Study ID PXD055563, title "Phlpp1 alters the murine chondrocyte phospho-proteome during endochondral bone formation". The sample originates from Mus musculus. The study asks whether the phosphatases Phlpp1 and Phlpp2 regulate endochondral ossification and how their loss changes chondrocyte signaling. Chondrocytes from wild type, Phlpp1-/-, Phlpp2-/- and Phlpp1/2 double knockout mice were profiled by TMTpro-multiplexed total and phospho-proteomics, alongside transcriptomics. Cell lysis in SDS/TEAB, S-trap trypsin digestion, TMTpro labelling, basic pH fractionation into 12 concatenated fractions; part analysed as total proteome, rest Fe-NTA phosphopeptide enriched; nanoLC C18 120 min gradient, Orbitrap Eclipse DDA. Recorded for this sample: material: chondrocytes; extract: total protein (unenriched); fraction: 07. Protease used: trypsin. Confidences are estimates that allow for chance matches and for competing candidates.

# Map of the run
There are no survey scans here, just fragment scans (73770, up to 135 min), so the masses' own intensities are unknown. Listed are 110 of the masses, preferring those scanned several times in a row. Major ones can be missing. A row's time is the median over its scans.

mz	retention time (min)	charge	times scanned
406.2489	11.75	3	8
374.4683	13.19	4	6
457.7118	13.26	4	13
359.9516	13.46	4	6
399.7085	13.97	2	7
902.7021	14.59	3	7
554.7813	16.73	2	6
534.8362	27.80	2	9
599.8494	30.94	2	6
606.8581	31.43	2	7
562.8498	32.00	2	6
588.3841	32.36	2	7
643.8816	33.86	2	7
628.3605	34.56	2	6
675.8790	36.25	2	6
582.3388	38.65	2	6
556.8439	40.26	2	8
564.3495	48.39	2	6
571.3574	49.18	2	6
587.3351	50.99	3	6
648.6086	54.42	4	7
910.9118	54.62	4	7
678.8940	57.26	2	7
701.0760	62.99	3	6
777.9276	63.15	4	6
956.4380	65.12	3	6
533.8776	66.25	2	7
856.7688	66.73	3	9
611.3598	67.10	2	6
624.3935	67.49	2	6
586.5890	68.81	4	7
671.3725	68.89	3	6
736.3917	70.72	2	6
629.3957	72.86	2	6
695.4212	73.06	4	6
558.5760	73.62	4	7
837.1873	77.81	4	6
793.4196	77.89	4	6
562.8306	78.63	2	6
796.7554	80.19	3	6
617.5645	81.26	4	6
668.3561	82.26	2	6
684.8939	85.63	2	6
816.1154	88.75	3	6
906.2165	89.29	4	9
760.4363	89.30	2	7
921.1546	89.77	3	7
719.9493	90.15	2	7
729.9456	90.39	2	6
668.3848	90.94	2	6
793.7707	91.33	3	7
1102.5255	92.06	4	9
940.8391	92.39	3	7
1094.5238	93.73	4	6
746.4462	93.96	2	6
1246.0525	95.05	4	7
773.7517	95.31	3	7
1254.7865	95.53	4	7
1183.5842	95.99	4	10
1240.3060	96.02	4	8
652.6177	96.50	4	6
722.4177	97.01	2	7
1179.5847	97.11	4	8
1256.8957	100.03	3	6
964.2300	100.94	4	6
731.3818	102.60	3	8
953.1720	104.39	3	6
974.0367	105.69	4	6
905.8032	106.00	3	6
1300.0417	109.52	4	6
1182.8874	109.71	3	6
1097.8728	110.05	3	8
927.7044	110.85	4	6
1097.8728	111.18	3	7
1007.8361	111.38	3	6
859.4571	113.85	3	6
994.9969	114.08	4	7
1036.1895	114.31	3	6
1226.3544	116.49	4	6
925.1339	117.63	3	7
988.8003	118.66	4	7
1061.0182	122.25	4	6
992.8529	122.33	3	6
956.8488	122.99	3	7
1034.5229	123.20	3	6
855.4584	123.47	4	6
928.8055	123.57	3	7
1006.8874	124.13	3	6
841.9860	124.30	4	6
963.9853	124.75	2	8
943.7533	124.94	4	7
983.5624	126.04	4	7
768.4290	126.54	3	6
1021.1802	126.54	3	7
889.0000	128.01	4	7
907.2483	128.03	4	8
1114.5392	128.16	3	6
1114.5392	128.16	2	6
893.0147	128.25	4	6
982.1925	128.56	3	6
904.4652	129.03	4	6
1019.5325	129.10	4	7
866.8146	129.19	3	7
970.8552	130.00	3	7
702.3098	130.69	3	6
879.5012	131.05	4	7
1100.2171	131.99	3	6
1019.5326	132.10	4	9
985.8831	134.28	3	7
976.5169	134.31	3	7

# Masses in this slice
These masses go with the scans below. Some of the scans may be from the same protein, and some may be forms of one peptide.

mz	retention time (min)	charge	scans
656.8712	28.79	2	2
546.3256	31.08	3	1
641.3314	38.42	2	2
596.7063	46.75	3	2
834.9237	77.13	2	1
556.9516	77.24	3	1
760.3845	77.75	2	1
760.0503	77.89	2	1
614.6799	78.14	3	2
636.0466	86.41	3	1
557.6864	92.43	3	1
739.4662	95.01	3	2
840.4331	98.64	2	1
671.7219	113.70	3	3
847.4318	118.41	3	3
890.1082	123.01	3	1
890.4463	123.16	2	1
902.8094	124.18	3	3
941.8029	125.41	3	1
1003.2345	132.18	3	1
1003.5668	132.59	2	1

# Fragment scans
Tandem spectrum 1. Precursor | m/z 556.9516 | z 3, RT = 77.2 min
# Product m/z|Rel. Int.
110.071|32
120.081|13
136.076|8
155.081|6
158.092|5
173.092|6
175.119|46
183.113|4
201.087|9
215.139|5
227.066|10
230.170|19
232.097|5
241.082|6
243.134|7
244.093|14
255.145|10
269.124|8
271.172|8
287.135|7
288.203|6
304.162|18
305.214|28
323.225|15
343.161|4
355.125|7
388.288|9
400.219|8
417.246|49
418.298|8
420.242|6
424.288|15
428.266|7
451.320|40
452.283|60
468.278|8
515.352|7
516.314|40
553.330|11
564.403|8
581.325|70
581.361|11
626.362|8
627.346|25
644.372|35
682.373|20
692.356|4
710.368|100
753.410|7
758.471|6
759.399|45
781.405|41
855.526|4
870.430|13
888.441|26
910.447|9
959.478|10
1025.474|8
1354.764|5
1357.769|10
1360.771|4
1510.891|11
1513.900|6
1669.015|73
Shortlist:
#1 (+304.21)-FEEAEDQVLER [confident, 99%]
Source protein: Nestin (Nes, Q6P5H2)
Fragment matches: imm F 120.081; y1-NH3 158.092; internal-EA-CO 173.092; y1 175.119; internal-EA 201.087; internal-LE-CO 215.139; internal-LE 243.134; internal-DQ 244.093; y2-NH3 287.135; y2 304.162; cleaved tag 305.214; internal-DQV 343.161; y3-NH3 400.219; y3 417.246; a1 424.288; b1 452.283; y4 516.314; a2 553.330; b2 581.325; y5-H2O 626.362; y5-NH3 627.346; y5 644.372; a3 682.373; b3-H2O 692.356; b3 710.368; a4 753.410; y6 759.399; b4 781.405; y7-H2O 870.430; y7 888.441; b5 910.447; y8 959.478; b6 1025.474

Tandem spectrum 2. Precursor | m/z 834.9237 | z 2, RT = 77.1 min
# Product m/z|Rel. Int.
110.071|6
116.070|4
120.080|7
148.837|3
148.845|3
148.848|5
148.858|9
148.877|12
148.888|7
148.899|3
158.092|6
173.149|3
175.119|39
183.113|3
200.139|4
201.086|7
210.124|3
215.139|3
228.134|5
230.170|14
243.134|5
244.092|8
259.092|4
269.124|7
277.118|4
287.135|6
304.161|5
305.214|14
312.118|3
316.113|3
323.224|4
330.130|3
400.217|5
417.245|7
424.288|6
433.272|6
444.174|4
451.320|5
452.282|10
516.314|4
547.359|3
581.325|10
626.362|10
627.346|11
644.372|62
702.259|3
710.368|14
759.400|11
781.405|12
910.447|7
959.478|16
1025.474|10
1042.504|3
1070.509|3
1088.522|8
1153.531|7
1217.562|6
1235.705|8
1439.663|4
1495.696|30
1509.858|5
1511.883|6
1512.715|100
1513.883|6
Same neutral mass as scan 1, in a different charge state and at about the same time. The peaks in common include scan 1's b6, y1, y2, y3, y4, y5, y6 and y8.
Shortlist:
#1 (+304.21)-FEEAEDQVLER [confident, 99%]
Source protein: Nestin (Nes, Q6P5H2)
Fragment matches: imm F 120.080; y1-NH3 158.092; y1 175.119; internal-QV-CO 200.139; internal-EA 201.086; internal-LE-CO 215.139; internal-QV 228.134; internal-LE 243.134; internal-DQ 244.092; internal-EE 259.092; y2-NH3 287.135; y2 304.161; cleaved tag 305.214; internal-EEA-H2O 312.118; internal-AED 316.113; internal-EEA 330.130; y3-NH3 400.217; y3 417.245; a1 424.288; internal-AEDQ 444.174; b1 452.282; y4 516.314; b2 581.325; y5-H2O 626.362; y5-NH3 627.346; y5 644.372; b3 710.368; y6 759.400; b4 781.405; b5 910.447; y8 959.478; b6 1025.474; y9-H2O 1070.509; y9 1088.522; b7 1153.531; y10 1217.562

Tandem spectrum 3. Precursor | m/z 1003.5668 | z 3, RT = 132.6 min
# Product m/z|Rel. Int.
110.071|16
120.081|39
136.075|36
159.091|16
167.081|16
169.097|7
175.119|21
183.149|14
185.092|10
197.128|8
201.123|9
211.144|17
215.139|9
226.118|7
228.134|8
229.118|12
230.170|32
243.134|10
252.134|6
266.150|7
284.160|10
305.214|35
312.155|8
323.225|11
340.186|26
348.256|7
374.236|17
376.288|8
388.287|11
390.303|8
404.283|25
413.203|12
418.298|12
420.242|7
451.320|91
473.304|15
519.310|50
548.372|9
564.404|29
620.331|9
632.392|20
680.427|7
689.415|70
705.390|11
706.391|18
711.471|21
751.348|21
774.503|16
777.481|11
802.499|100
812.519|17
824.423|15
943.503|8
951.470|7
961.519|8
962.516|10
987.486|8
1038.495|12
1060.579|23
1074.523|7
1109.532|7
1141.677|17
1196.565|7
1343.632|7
Shortlist:
#1 (+304.21)-VDLGIPLELWDEPSVEVTFLK(+304.21) selected as M+1 [confident, 99%]
Source protein: Protein canopy homolog 4 (Cnpy4, Q8BQ47)
Fragment matches: imm F 120.081; imm W 159.091; internal-PS-H2O 167.081; internal-IP-CO 183.149; internal-PS 185.092; internal-VT 201.123; internal-IP 211.144; internal-LE-CO 215.139; internal-DL 229.118; internal-LE 243.134; internal-PSV-H2O 266.150; internal-PSV 284.160; cleaved tag 305.214; internal-PLE 340.186; a1 376.288; b1 404.283; internal-EPSV 413.203; y1 451.320; b2 519.310; y2 564.404; b3 632.392; b4 689.415; y3 711.471; a5 774.503; b5 802.499; y4 812.519; b8 1141.677

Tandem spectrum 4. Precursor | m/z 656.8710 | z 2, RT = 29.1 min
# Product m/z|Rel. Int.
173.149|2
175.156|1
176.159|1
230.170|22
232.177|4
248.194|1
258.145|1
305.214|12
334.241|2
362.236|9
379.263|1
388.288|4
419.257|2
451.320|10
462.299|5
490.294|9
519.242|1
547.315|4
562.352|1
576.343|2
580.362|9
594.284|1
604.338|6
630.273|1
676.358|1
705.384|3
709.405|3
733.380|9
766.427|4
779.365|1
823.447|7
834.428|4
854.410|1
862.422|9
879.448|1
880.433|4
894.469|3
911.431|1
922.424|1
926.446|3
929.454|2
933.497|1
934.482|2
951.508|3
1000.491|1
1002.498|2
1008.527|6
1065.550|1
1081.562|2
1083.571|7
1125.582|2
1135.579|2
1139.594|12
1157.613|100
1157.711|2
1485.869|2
Shortlist:
#1 (+304.21)-GQGGEEK(+304.21) [confident, 99%]
Source protein: Nestin (Nes, Q6P5H2)
Fragment matches: cleaved tag 305.214; a1 334.241; b1 362.236; y1 451.320; a2 462.299; b2 490.294; b3 547.315; y2-H2O 562.352; a4 576.343; y2 580.362; b4 604.338; a5 705.384; y3 709.405; b5 733.380; y4 766.427; y5 823.447; a6 834.428; b6 862.422; y6-H2O 933.497; y6-NH3 934.482; y6 951.508

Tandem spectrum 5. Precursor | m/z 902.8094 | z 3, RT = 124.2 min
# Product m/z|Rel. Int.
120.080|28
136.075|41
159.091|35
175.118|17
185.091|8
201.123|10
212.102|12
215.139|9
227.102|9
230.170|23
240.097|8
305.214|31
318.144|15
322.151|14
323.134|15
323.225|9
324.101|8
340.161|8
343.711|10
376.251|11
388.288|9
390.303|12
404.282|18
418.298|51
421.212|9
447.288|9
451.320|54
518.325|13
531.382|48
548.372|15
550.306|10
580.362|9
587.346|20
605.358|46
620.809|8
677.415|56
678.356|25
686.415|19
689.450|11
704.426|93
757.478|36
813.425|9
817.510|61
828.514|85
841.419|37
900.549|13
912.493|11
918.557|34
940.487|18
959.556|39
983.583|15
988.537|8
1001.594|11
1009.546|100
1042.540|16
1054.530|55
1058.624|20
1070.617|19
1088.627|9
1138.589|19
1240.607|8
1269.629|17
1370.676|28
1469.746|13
Shortlist:
#1 (+304.21)-AAASVLTTSMVTMEPGYLFLGSR [confident, 99%]
Source protein: Cleavage and polyadenylation specificity factor subunit 1 (Cpsf1, Q9EPU4)
Fragment matches: imm F 120.080; imm Y 136.075; y1 175.118; internal-VT 201.123; internal-LT 215.139; internal-EP 227.102; cleaved tag 305.214; internal-PGY 318.144; b1 376.251; b2 447.288; b3 518.325; b4-H2O 587.346; b4 605.358; b5-H2O 686.415; b5 704.426; b6 817.510; b7-H2O 900.549; y8 912.493; b7 918.557; b8-H2O 1001.594; y9 1009.546; y19-H2O²⁺ 1042.540; b9-H2O 1088.627; y10 1138.589; y11 1269.629; y12 1370.676; y13 1469.746

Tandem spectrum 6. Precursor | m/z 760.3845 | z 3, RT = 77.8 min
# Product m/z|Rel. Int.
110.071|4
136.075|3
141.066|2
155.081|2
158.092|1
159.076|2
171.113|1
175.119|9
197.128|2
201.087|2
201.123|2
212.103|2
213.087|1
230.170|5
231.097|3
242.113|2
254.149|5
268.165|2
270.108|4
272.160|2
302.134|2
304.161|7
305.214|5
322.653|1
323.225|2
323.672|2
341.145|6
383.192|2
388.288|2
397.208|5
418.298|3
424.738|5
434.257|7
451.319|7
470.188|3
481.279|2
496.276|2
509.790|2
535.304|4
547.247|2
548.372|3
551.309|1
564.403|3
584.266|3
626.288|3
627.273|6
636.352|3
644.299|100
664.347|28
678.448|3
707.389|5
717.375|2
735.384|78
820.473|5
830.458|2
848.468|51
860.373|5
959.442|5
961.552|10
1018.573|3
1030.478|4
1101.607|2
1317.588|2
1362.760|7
Shortlist:
#1 (+304.21)-ETEAILGTEAVTDPGGEER selected as M+1 [confident, 99%]
Source protein: pre-rRNA 2'-O-ribose RNA methyltransferase FTSJ3 (Ftsj3, Q9DBE9)
Fragment matches: internal-GT-H2O 141.066; internal-PG 155.081; y1-NH3 158.092; internal-GT 159.076; internal-LG 171.113; y1 175.119; internal-EA 201.087; internal-VT 201.123; internal-PGG 212.103; internal-DP 213.087; internal-TE 231.097; internal-LGT-H2O 254.149; internal-DPG 270.108; internal-LGT 272.160; internal-TEA 302.134; y2 304.161; cleaved tag 305.214; y6²⁺ 322.653; internal-PGGE 341.145; b1 434.257; internal-PGGEE 470.188; b2 535.304; y5 547.247; y6-H2O 626.288; y6-NH3 627.273; a3 636.352; y6 644.299; b3 664.347; a4 707.389; b4-H2O 717.375; b4 735.384; a5 820.473; b5-H2O 830.458; b5 848.468; y8 860.373; y9 959.442; b6 961.552; b7 1018.573; y10 1030.478; b8-H2O 1101.607; y13 1317.588

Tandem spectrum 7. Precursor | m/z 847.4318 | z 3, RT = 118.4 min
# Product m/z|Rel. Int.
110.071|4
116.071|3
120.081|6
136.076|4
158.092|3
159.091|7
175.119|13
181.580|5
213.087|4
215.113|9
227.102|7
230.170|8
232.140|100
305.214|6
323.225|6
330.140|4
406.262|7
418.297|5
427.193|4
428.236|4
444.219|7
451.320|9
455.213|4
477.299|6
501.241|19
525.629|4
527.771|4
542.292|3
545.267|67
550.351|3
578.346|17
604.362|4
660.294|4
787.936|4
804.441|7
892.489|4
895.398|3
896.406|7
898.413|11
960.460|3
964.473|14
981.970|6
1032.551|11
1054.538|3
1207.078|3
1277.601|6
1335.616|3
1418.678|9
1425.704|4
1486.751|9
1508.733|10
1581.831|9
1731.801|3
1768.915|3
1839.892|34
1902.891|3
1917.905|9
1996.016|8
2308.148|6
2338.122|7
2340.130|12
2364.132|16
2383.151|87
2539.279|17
Shortlist:
#1 (+304.21)-AESTEQEPSAPK(+304.21)AEEDGR selected as M+1 [possible, 40%]
Source protein: Cleavage and polyadenylation specificity factor subunit 1 (Cpsf1, Q9EPU4), if the peptide is right
Fragment matches: y1-NH3 158.092; y1 175.119; y2-NH3 215.113; y2 232.140; cleaved tag 305.214; y3-NH3 330.140; a2 477.299; b14²⁺ 1032.551; b16 2308.148; p 2539.279

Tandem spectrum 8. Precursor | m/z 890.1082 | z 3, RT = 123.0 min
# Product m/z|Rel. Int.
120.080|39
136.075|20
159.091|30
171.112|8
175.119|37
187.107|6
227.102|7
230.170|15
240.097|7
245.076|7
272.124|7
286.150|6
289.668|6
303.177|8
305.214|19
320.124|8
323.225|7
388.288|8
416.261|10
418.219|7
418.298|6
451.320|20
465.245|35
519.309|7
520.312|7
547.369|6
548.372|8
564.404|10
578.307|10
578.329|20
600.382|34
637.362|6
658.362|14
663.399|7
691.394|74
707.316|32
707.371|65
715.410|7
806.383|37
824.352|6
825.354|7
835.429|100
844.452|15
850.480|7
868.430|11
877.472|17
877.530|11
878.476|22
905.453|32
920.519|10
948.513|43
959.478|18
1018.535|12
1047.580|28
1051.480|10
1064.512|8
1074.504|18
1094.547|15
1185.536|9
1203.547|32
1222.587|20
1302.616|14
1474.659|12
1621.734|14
Shortlist:
#1 (+304.21)-C(+57.02)LEQLVFGDVEDDEDALLQR [confident, 99%]
Source protein: U3 small nucleolar RNA-associated protein 18 homolog (Utp18, Q5SSI6)
Fragment matches: imm F 120.080; y1 175.119; internal-ED 245.076; internal-GDV 272.124; y2-NH3 286.150; y2 303.177; cleaved tag 305.214; internal-FGD 320.124; y3 416.261; b1 465.245; b2 578.329; y5 600.382; b3 707.371; y6 715.410; b4 835.429; y7 844.452; a5 920.519; b5 948.513; y8 959.478; b6 1047.580; y9 1074.504; y10-H2O 1185.536; y10 1203.547; y11 1302.616; y13 1474.659; y14 1621.734
Probably co-isolated: (+304.21)-GSELWLGVDALGLNIYEQNDR, 3+, precursor 889.46. Ions: b3 578.307; b4 691.394; y6 824.352; b5 877.472; y8 1051.480

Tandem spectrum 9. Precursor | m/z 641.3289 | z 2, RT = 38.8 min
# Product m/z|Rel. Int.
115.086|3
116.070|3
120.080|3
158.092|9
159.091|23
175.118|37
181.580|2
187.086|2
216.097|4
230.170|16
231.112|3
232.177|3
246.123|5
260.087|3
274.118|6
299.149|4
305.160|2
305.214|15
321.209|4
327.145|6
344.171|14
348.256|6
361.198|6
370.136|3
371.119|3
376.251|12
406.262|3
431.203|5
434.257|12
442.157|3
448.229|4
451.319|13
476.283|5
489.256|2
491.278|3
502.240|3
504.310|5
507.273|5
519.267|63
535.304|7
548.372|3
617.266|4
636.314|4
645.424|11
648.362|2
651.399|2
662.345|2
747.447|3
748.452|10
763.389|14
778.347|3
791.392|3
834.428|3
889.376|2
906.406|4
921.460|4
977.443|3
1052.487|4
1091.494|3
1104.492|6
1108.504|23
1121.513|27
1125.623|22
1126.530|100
Shortlist:
#1 (+304.21)-AQSGDASWR [confident, 99%]
Source protein: Nestin (Nes, Q6P5H2)
Fragment matches: y1-NH3 158.092; imm W 159.091; y1 175.118; internal-SGD 260.087; cleaved tag 305.214; y2-NH3 344.171; a1 348.256; y2 361.198; b1 376.251; y3-NH3 431.203; y3 448.229; y4-NH3 502.240; b2 504.310; y4 519.267; y5-NH3 617.266; b4 648.362; b5 763.389; y7 778.347; b6 834.428; y8-NH3 889.376; y8 906.406; b7 921.460

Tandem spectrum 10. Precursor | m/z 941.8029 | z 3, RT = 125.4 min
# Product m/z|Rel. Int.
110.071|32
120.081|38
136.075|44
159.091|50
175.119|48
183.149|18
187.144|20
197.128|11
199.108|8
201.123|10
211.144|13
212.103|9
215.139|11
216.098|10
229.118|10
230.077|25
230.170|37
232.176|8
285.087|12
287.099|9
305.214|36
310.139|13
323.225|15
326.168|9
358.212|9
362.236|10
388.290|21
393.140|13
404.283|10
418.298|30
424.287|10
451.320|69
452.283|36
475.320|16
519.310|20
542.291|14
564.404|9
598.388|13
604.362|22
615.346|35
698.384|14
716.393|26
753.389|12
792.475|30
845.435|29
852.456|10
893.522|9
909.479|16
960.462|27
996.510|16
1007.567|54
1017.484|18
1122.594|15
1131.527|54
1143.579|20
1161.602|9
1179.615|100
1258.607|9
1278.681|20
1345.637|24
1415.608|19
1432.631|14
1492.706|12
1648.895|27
Shortlist:
#1 (+304.21)-FYTEDGNWDLVGN(+0.98)NTPIFFIR [confident, 98%]
Source protein: Catalase (Cat, P24270)
Fragment matches: imm F 120.081; imm Y 136.075; imm W 159.091; y1 175.119; internal-PI-CO 183.149; internal-TP 199.108; internal-DL-CO 201.123; internal-PI 211.144; internal-NT 216.098; internal-DL 229.118; internal-N(+0.98)N 230.077; internal-DGN 287.099; cleaved tag 305.214; internal-PIF 358.212; a1 424.287; b1 452.283; b2 615.346; b3-H2O 698.384; b3 716.393; y6 792.475; b4 845.435; y7 893.522; b5 960.462; y8 1007.567; b6 1017.484; y9 1122.594; b7 1131.527; y10-H2O 1161.602; y10 1179.615; y11 1278.681; b9-NH3 1415.608; b9 1432.631

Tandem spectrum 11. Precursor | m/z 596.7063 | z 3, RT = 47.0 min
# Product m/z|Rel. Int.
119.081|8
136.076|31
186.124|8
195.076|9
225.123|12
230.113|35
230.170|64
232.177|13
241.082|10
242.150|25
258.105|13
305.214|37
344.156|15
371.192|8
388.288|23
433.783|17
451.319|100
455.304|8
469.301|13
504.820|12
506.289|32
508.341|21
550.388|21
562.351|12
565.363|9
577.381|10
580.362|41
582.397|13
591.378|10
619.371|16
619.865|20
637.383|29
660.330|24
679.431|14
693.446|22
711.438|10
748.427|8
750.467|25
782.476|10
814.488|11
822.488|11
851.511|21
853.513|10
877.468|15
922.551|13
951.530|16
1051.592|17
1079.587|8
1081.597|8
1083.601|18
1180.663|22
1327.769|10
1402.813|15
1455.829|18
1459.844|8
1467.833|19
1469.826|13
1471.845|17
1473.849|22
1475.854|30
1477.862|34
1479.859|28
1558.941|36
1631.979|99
Shortlist:
#1 (+304.21)-K(+304.21)EAATEVK(+304.21) [confident, 99%]
Source protein: Nestin (Nes, Q6P5H2)
Fragment matches: cleaved tag 305.214; b2²⁺ 433.783; y1 451.319; b3²⁺ 469.301; b4²⁺ 504.820; y2 550.388; b6²⁺ 619.865; y3 679.431; y5 851.511; y6 922.551; y7 1051.592

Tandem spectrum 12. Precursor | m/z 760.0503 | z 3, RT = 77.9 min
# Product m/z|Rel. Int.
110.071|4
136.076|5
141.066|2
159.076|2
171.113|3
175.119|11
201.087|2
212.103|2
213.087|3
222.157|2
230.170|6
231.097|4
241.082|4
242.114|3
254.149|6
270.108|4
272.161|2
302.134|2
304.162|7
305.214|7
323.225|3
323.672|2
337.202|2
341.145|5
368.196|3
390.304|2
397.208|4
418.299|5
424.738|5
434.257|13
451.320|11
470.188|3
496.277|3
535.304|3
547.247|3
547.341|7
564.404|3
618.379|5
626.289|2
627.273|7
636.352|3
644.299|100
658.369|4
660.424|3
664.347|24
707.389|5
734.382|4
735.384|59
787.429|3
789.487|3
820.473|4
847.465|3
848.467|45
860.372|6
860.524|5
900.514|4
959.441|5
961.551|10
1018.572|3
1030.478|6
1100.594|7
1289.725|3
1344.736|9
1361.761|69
Shortlist:
#1 (+304.21)-ETEAILGTEAVTDPGGEER [confident, 99%]
Source protein: pre-rRNA 2'-O-ribose RNA methyltransferase FTSJ3 (Ftsj3, Q9DBE9)
Fragment matches: internal-GT-H2O 141.066; internal-GT 159.076; internal-LG 171.113; y1 175.119; internal-EA 201.087; internal-PGG 212.103; internal-DP 213.087; internal-TE 231.097; internal-LGT-H2O 254.149; internal-DPG 270.108; internal-LGT 272.161; internal-TEA 302.134; y2 304.162; cleaved tag 305.214; internal-PGGE 341.145; b1 434.257; internal-PGGEE 470.188; b2 535.304; y5 547.247; y6-H2O 626.289; y6-NH3 627.273; a3 636.352; y6 644.299; b3 664.347; a4 707.389; b4 735.384; a5 820.473; b5 848.467; y8 860.372; y9 959.441; b6 961.551; b7 1018.572; y10 1030.478

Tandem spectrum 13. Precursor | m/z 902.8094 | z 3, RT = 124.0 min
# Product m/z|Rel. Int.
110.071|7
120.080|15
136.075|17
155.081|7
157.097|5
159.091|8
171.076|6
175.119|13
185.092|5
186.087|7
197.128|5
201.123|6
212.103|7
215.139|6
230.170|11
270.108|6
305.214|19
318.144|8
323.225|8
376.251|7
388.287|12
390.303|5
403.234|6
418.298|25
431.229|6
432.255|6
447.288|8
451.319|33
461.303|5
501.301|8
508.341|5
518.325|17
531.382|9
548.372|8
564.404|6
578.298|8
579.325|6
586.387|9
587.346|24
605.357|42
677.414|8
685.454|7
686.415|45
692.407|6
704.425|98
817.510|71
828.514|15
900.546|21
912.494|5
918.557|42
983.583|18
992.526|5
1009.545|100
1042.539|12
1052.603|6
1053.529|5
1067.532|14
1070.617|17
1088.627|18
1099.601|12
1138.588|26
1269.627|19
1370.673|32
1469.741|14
The same precursor as scan 5 and at about the same time. Recurring here: scan 5's b7, y1, y8, y9, y10, y11, y12 and y13.
Shortlist:
#1 (+304.21)-AAASVLTTSMVTMEPGYLFLGSR [confident, 99%]
Source protein: Cleavage and polyadenylation specificity factor subunit 1 (Cpsf1, Q9EPU4)
Fragment matches: imm F 120.080; imm Y 136.075; internal-PG 155.081; y1 175.119; internal-LT-H2O 197.128; internal-VT 201.123; internal-LT 215.139; cleaved tag 305.214; internal-PGY 318.144; b1 376.251; internal-PGYL 431.229; y4 432.255; b2 447.288; b3 518.325; internal-PGYLF 578.298; y5 579.325; b4-H2O 587.346; b4 605.357; b5-H2O 686.415; y6 692.407; b5 704.425; b6 817.510; b7-H2O 900.546; y8 912.494; b7 918.557; y9-NH3 992.526; y9 1009.545; y19-H2O²⁺ 1042.539; b9-H2O 1088.627; y10 1138.588; y11 1269.627; y12 1370.673; y13 1469.741

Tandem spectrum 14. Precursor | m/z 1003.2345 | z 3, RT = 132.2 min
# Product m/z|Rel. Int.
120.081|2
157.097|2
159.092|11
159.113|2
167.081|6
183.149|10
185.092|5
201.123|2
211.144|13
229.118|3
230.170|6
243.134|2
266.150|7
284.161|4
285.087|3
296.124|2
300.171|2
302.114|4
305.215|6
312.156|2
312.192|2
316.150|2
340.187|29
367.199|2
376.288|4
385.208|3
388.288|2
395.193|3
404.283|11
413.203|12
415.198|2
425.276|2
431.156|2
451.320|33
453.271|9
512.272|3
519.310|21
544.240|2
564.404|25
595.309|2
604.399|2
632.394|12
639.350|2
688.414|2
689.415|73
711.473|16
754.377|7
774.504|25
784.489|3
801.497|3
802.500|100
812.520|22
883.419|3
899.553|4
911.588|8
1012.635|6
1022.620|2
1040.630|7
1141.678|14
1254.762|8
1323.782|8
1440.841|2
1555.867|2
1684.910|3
Shortlist:
#1 (+304.21)-VDLGIPLELWDEPSVEVTFLK(+304.21) [confident, 99%]
Source protein: Protein canopy homolog 4 (Cnpy4, Q8BQ47)
Fragment matches: imm F 120.081; internal-PS-CO 157.097; imm W 159.092; internal-PS-H2O 167.081; internal-IP-CO 183.149; internal-PS 185.092; internal-VT 201.123; internal-IP 211.144; internal-DL 229.118; internal-LE 243.134; internal-PSV-H2O 266.150; internal-PSV 284.161; internal-LW 300.171; internal-WD 302.114; cleaved tag 305.215; internal-SVE 316.150; internal-PLE 340.187; a1 376.288; b1 404.283; internal-EPSV 413.203; internal-LWD 415.198; internal-WDE 431.156; y1 451.320; internal-IPLE 453.271; internal-PSVEV 512.272; b2 519.310; internal-ELWD 544.240; y2 564.404; a3 604.399; b3 632.394; internal-PLELW 639.350; b4 689.415; y3 711.473; internal-PLELWD 754.377; a5 774.504; b5-H2O 784.489; b5 802.500; y4 812.520; b6 899.553; y5 911.588; b7 1012.635; y6-H2O 1022.620; y6 1040.630; b8 1141.678; b9 1254.762; y9 1323.782; b10 1440.841; b11 1555.867; b12 1684.910

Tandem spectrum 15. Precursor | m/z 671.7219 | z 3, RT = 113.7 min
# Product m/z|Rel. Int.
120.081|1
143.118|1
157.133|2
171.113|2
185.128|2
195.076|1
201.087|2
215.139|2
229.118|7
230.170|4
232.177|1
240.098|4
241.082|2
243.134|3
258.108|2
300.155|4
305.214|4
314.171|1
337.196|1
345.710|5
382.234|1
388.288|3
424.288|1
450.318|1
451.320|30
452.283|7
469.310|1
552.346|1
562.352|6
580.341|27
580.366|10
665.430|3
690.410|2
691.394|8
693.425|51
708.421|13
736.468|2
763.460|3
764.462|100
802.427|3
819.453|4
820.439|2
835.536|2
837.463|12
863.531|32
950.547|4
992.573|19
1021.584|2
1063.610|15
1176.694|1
Shortlist:
#1 (+304.21)-FQLAVEALEQEK(+304.21) [confident, 99%]
Source protein: Nestin (Nes, Q6P5H2)
Fragment matches: imm F 120.081; internal-AV-CO 143.118; internal-LA-CO 157.133; internal-AV 171.113; internal-LA 185.128; internal-EA 201.087; internal-LE-CO 215.139; internal-VE 229.118; internal-EQ-H2O 240.098; internal-LE 243.134; internal-EQ 258.108; internal-AVE 300.155; cleaved tag 305.214; internal-EAL 314.171; y3-H2O²⁺ 345.710; a1 424.288; y1 451.320; b1 452.283; a2 552.346; y2-H2O 562.352; b2 580.341; y2 580.366; a3 665.430; y3-H2O 690.410; y3-NH3 691.394; b3 693.425; y3 708.421; a4 736.468; b4 764.462; y4-H2O 819.453; y4-NH3 820.439; a5 835.536; y4 837.463; b5 863.531; y5 950.547; b6 992.573; y6 1021.584; b7 1063.610; b8 1176.694

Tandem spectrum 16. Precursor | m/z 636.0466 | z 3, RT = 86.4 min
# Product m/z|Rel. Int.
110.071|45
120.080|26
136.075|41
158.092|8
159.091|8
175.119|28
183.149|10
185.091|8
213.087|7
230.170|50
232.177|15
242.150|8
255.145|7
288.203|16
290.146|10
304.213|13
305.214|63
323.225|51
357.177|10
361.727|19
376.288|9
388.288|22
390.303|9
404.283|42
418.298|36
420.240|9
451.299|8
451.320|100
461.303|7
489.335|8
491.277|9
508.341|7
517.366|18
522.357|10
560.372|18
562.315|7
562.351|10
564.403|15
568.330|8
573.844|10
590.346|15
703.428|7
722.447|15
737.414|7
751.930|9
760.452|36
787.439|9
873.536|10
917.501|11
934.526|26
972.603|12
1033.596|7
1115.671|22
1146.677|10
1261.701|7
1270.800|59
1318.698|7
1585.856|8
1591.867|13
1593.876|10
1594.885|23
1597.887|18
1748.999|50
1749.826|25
Shortlist:
#1 (+304.21)-VLQDLVPDDRK(+304.21) [confident, 99%]
Source protein: Zinc finger protein 512 (Znf512, Q69Z99)
Fragment matches: y2²⁺ 304.213; cleaved tag 305.214; internal-LQD 357.177; y3²⁺ 361.727; a1 376.288; b1 404.283; y1 451.320; b2 517.366; y7²⁺ 573.844; y3 722.447; y10²⁺ 751.930; b4 760.452; b5 873.536; y5-NH3 917.501; y5 934.526; b6 972.603; y6 1033.596; y7 1146.677; y8 1261.701

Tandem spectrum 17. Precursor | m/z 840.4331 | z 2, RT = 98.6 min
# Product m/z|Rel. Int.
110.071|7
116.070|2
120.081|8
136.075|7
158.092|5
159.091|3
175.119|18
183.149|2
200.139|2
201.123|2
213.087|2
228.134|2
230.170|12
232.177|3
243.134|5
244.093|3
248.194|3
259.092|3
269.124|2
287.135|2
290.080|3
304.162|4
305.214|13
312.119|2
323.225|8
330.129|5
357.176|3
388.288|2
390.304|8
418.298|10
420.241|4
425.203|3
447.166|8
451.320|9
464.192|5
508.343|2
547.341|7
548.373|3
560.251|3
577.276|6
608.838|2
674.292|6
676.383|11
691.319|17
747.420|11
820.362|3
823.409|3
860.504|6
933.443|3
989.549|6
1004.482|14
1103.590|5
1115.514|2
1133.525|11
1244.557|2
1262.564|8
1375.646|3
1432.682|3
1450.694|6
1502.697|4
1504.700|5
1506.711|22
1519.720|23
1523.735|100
Shortlist:
#1 (+304.21)-LEEALENLC(+57.02)ER [confident, 99%]
Source protein: Protein canopy homolog 4 (Cnpy4, Q8BQ47)
Fragment matches: y1-NH3 158.092; y1 175.119; y2-NH3 287.135; y2 304.162; cleaved tag 305.214; internal-EEA-H2O 312.119; internal-EEA 330.129; internal-LEN 357.176; a1 390.304; b1 418.298; y3-NH3 447.166; y3 464.192; b2 547.341; y4-NH3 560.251; y4 577.276; y5-NH3 674.292; b3 676.383; y5 691.319; b4 747.420; y6 820.362; b5 860.504; y7 933.443; b6 989.549; y8 1004.482; b7 1103.590; y9-H2O 1115.514; y9 1133.525; y10-H2O 1244.557; y10 1262.564

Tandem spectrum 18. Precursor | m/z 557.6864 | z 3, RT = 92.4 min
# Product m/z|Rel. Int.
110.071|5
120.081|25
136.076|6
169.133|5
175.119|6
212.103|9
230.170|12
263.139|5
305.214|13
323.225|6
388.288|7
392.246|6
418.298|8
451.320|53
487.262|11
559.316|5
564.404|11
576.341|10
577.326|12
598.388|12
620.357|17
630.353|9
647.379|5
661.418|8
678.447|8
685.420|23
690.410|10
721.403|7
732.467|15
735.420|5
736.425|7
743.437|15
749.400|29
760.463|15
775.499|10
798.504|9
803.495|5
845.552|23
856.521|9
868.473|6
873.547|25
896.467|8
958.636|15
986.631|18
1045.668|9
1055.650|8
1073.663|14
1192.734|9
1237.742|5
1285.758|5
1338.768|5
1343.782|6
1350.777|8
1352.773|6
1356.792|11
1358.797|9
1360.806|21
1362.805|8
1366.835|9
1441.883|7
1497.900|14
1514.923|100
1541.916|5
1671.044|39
Shortlist:
#1 (+304.21)-RDALLLSFK(+304.21) [confident, 99%]
Source protein: Cleavage and polyadenylation specificity factor subunit 1 (Cpsf1, Q9EPU4)
Fragment matches: imm F 120.081; cleaved tag 305.214; y1 451.320; b2-NH3 559.316; b2 576.341; y2 598.388; b3-NH3 630.353; b3 647.379; y3 685.420; a4 732.467; b4-NH3 743.437; b4 760.463; y4 798.504; a5 845.552; b5-NH3 856.521; b5 873.547; a6 958.636; b6 986.631; a7 1045.668; b7-H2O 1055.650; b7 1073.663; y8-H2O 1192.734; p 1671.044

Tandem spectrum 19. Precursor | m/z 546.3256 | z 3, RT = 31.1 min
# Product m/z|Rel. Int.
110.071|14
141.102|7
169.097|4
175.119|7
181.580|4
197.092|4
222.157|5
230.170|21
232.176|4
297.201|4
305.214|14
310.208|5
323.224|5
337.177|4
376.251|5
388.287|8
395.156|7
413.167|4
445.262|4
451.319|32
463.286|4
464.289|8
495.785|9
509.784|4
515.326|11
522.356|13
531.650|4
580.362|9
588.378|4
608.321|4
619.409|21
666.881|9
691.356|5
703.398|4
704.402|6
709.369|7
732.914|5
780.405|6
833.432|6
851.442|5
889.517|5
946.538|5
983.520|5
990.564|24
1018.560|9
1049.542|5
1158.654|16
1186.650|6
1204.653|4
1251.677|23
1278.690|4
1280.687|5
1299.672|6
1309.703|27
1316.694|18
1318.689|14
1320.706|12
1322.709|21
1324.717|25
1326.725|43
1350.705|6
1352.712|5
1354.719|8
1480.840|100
Shortlist:
#1 (+304.21)-ARPGSGSTPAK(+304.21) [probable, 90%]
Source protein: U3 small nucleolar RNA-associated protein 18 homolog (Utp18, Q5SSI6)
Fragment matches: cleaved tag 305.214; y3²⁺ 310.208; b1 376.251; y1 451.319; y8-H2O²⁺ 495.785; b8²⁺ 509.784; b2-NH3 515.326; y2 522.356; y3 619.409; a8 990.564; b8 1018.560; a10 1158.654; b10 1186.650
Probably co-isolated: (+304.21)-SESTAAAEHK(+304.21), 3+, precursor 546.97. Ions: y2 588.378; b3 608.321; b4 709.369; b5 780.405; b6 851.442

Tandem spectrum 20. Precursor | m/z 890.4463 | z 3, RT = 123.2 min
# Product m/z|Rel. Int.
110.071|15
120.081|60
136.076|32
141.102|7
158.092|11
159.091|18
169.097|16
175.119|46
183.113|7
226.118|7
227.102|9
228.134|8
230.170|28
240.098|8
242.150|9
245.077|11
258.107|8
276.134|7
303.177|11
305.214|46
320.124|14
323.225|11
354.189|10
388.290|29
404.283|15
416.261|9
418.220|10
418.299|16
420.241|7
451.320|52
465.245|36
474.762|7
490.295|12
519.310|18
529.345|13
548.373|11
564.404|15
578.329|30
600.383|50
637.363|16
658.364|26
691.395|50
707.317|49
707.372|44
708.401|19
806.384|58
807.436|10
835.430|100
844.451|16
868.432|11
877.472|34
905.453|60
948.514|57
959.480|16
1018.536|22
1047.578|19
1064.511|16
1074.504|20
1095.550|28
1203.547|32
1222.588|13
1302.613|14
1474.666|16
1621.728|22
Shortlist:
#1 (+304.21)-C(+57.02)LEQLVFGDVEDDEDALLQR selected as M+1 [confident, 99%]
Source protein: U3 small nucleolar RNA-associated protein 18 homolog (Utp18, Q5SSI6)
Fragment matches: imm F 120.081; y1-NH3 158.092; y1 175.119; internal-EQ-H2O 240.098; internal-QL 242.150; internal-ED 245.077; internal-EQ 258.107; y2 303.177; cleaved tag 305.214; internal-FGD 320.124; y3 416.261; b1 465.245; y4 529.345; b2 578.329; y5 600.383; b3 707.372; a4 807.436; b4 835.430; y7 844.451; b5 948.514; y8 959.480; b6 1047.578; y9 1074.504; y10 1203.547; y11 1302.613; y13 1474.666; y14 1621.728

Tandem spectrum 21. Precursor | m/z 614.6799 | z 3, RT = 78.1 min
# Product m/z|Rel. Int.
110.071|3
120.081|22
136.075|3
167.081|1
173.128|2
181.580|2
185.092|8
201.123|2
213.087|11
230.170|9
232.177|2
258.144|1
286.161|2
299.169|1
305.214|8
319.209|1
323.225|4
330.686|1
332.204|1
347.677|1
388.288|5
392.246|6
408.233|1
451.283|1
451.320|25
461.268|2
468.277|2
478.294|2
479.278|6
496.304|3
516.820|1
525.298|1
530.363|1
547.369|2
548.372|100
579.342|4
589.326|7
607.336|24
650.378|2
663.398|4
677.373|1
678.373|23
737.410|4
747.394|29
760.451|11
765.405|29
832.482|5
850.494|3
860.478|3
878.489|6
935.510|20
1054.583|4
Shortlist:
#1 (+304.21)-SSQASLGFPDPK(+304.21) [confident, 99%]
Source protein: Nestin (Nes, Q6P5H2)
Fragment matches: imm F 120.081; internal-SL-CO 173.128; internal-PD-CO 185.092; internal-SL 201.123; internal-PD 213.087; internal-SLG 258.144; cleaved tag 305.214; y3²⁺ 332.204; b1 392.246; a2 451.283; y1 451.320; b2-H2O 461.268; b2 479.278; y2-H2O 530.363; y2 548.372; a3 579.342; b3-H2O 589.326; b3 607.336; a4 650.378; y3 663.398; b4 678.373; a5 737.410; b5-H2O 747.394; y4 760.451; b5 765.405; a6 850.494; b6-H2O 860.478; b6 878.489; b7 935.510

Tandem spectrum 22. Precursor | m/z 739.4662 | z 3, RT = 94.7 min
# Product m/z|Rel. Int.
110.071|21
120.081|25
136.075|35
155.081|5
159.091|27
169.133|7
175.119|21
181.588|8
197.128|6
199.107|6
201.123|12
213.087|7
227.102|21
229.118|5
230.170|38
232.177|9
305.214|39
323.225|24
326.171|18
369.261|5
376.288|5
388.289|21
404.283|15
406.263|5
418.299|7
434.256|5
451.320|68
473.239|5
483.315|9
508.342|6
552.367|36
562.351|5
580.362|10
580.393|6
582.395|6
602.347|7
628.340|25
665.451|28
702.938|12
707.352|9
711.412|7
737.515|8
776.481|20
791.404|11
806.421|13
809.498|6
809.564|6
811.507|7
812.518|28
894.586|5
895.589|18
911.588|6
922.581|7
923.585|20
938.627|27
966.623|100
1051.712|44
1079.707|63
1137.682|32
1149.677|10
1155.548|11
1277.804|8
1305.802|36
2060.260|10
Shortlist:
#1 (+304.21)-K(+304.21)TQIPEVFLTK(+304.21) [confident, 99%]
Source protein: Vitamin D-binding protein (GC, Q3MHN5, Bos taurus), a common contaminant
Fragment matches: imm F 120.081; internal-PE-CO 199.107; internal-EV-CO 201.123; internal-PE 227.102; internal-EV 229.118; cleaved tag 305.214; internal-PEV 326.171; b1²⁺ 369.261; y1 451.320; internal-PEVF 473.239; y2 552.367; y3 665.451; b7²⁺ 702.938; b1 737.515; y4 812.518; y5 911.588; a3 938.627; b3 966.623; a4 1051.712; b4 1079.707; y7 1137.682; a6 1277.804; b6 1305.802

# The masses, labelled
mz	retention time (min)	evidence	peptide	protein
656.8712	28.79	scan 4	(+304.21)-GQGGEEK(+304.21)	Nes
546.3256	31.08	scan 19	(+304.21)-ARPGSGSTPAK(+304.21)	Utp18
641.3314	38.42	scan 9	(+304.21)-AQSGDASWR	Nes
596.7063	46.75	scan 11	(+304.21)-K(+304.21)EAATEVK(+304.21)	Nes
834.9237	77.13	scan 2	(+304.21)-FEEAEDQVLER	Nes
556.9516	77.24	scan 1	(+304.21)-FEEAEDQVLER	Nes
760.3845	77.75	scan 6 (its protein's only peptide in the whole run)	(+304.21)-ETEAILGTEAVTDPGGEER selected as M+1	Ftsj3 (rests on one peptide)
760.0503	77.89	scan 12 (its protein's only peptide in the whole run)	(+304.21)-ETEAILGTEAVTDPGGEER	Ftsj3 (rests on one peptide)
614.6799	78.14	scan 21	(+304.21)-SSQASLGFPDPK(+304.21)	Nes
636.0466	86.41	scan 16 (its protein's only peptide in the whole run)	(+304.21)-VLQDLVPDDRK(+304.21)	Znf512 (rests on one peptide)
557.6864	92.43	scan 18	(+304.21)-RDALLLSFK(+304.21)	Cpsf1
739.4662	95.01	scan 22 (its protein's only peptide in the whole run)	(+304.21)-K(+304.21)TQIPEVFLTK(+304.21)	GC of Bos taurus, a contaminant (rests on one peptide)
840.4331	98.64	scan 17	(+304.21)-LEEALENLC(+57.02)ER	Cnpy4
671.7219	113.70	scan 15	(+304.21)-FQLAVEALEQEK(+304.21)	Nes
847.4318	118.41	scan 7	(+304.21)-AESTEQEPSAPK(+304.21)AEEDGR selected as M+1 (only a guess)	Cpsf1, if the peptide is right
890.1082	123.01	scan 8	(+304.21)-C(+57.02)LEQLVFGDVEDDEDALLQR	Utp18
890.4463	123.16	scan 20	(+304.21)-C(+57.02)LEQLVFGDVEDDEDALLQR selected as M+1	Utp18
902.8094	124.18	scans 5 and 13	(+304.21)-AAASVLTTSMVTMEPGYLFLGSR	Cpsf1
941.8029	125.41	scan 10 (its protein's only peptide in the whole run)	(+304.21)-FYTEDGNWDLVGN(+0.98)NTPIFFIR	Cat (rests on one peptide)
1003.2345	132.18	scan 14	(+304.21)-VDLGIPLELWDEPSVEVTFLK(+304.21)	Cnpy4
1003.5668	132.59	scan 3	(+304.21)-VDLGIPLELWDEPSVEVTFLK(+304.21) selected as M+1	Cnpy4

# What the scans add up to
- Scans 1, 2, 4, 9, 11, 15 and 21: 6 peptides of Nestin (Nes, Q6P5H2). These scans cover residues 45-53, 261-272, 320-331, 500-507, 709-719 and 1264-1270 of its 1864 residues.
- Scans 3, 14 and 17: 2 peptides of Protein canopy homolog 4 (Cnpy4, Q8BQ47). These scans cover residues 92-102 and 139-159 of its 245 residues.
- Scans 5, 13 and 18: 2 peptides of Cleavage and polyadenylation specificity factor subunit 1 (Cpsf1, Q9EPU4). These scans cover residues 91-99 and 365-387 of its 1441 residues. Scan 7 may belong here too.
- Scans 8, 19 and 20: 2 peptides of U3 small nucleolar RNA-associated protein 18 homolog (Utp18, Q5SSI6). These scans cover residues 23-33 and 84-103 of its 552 residues.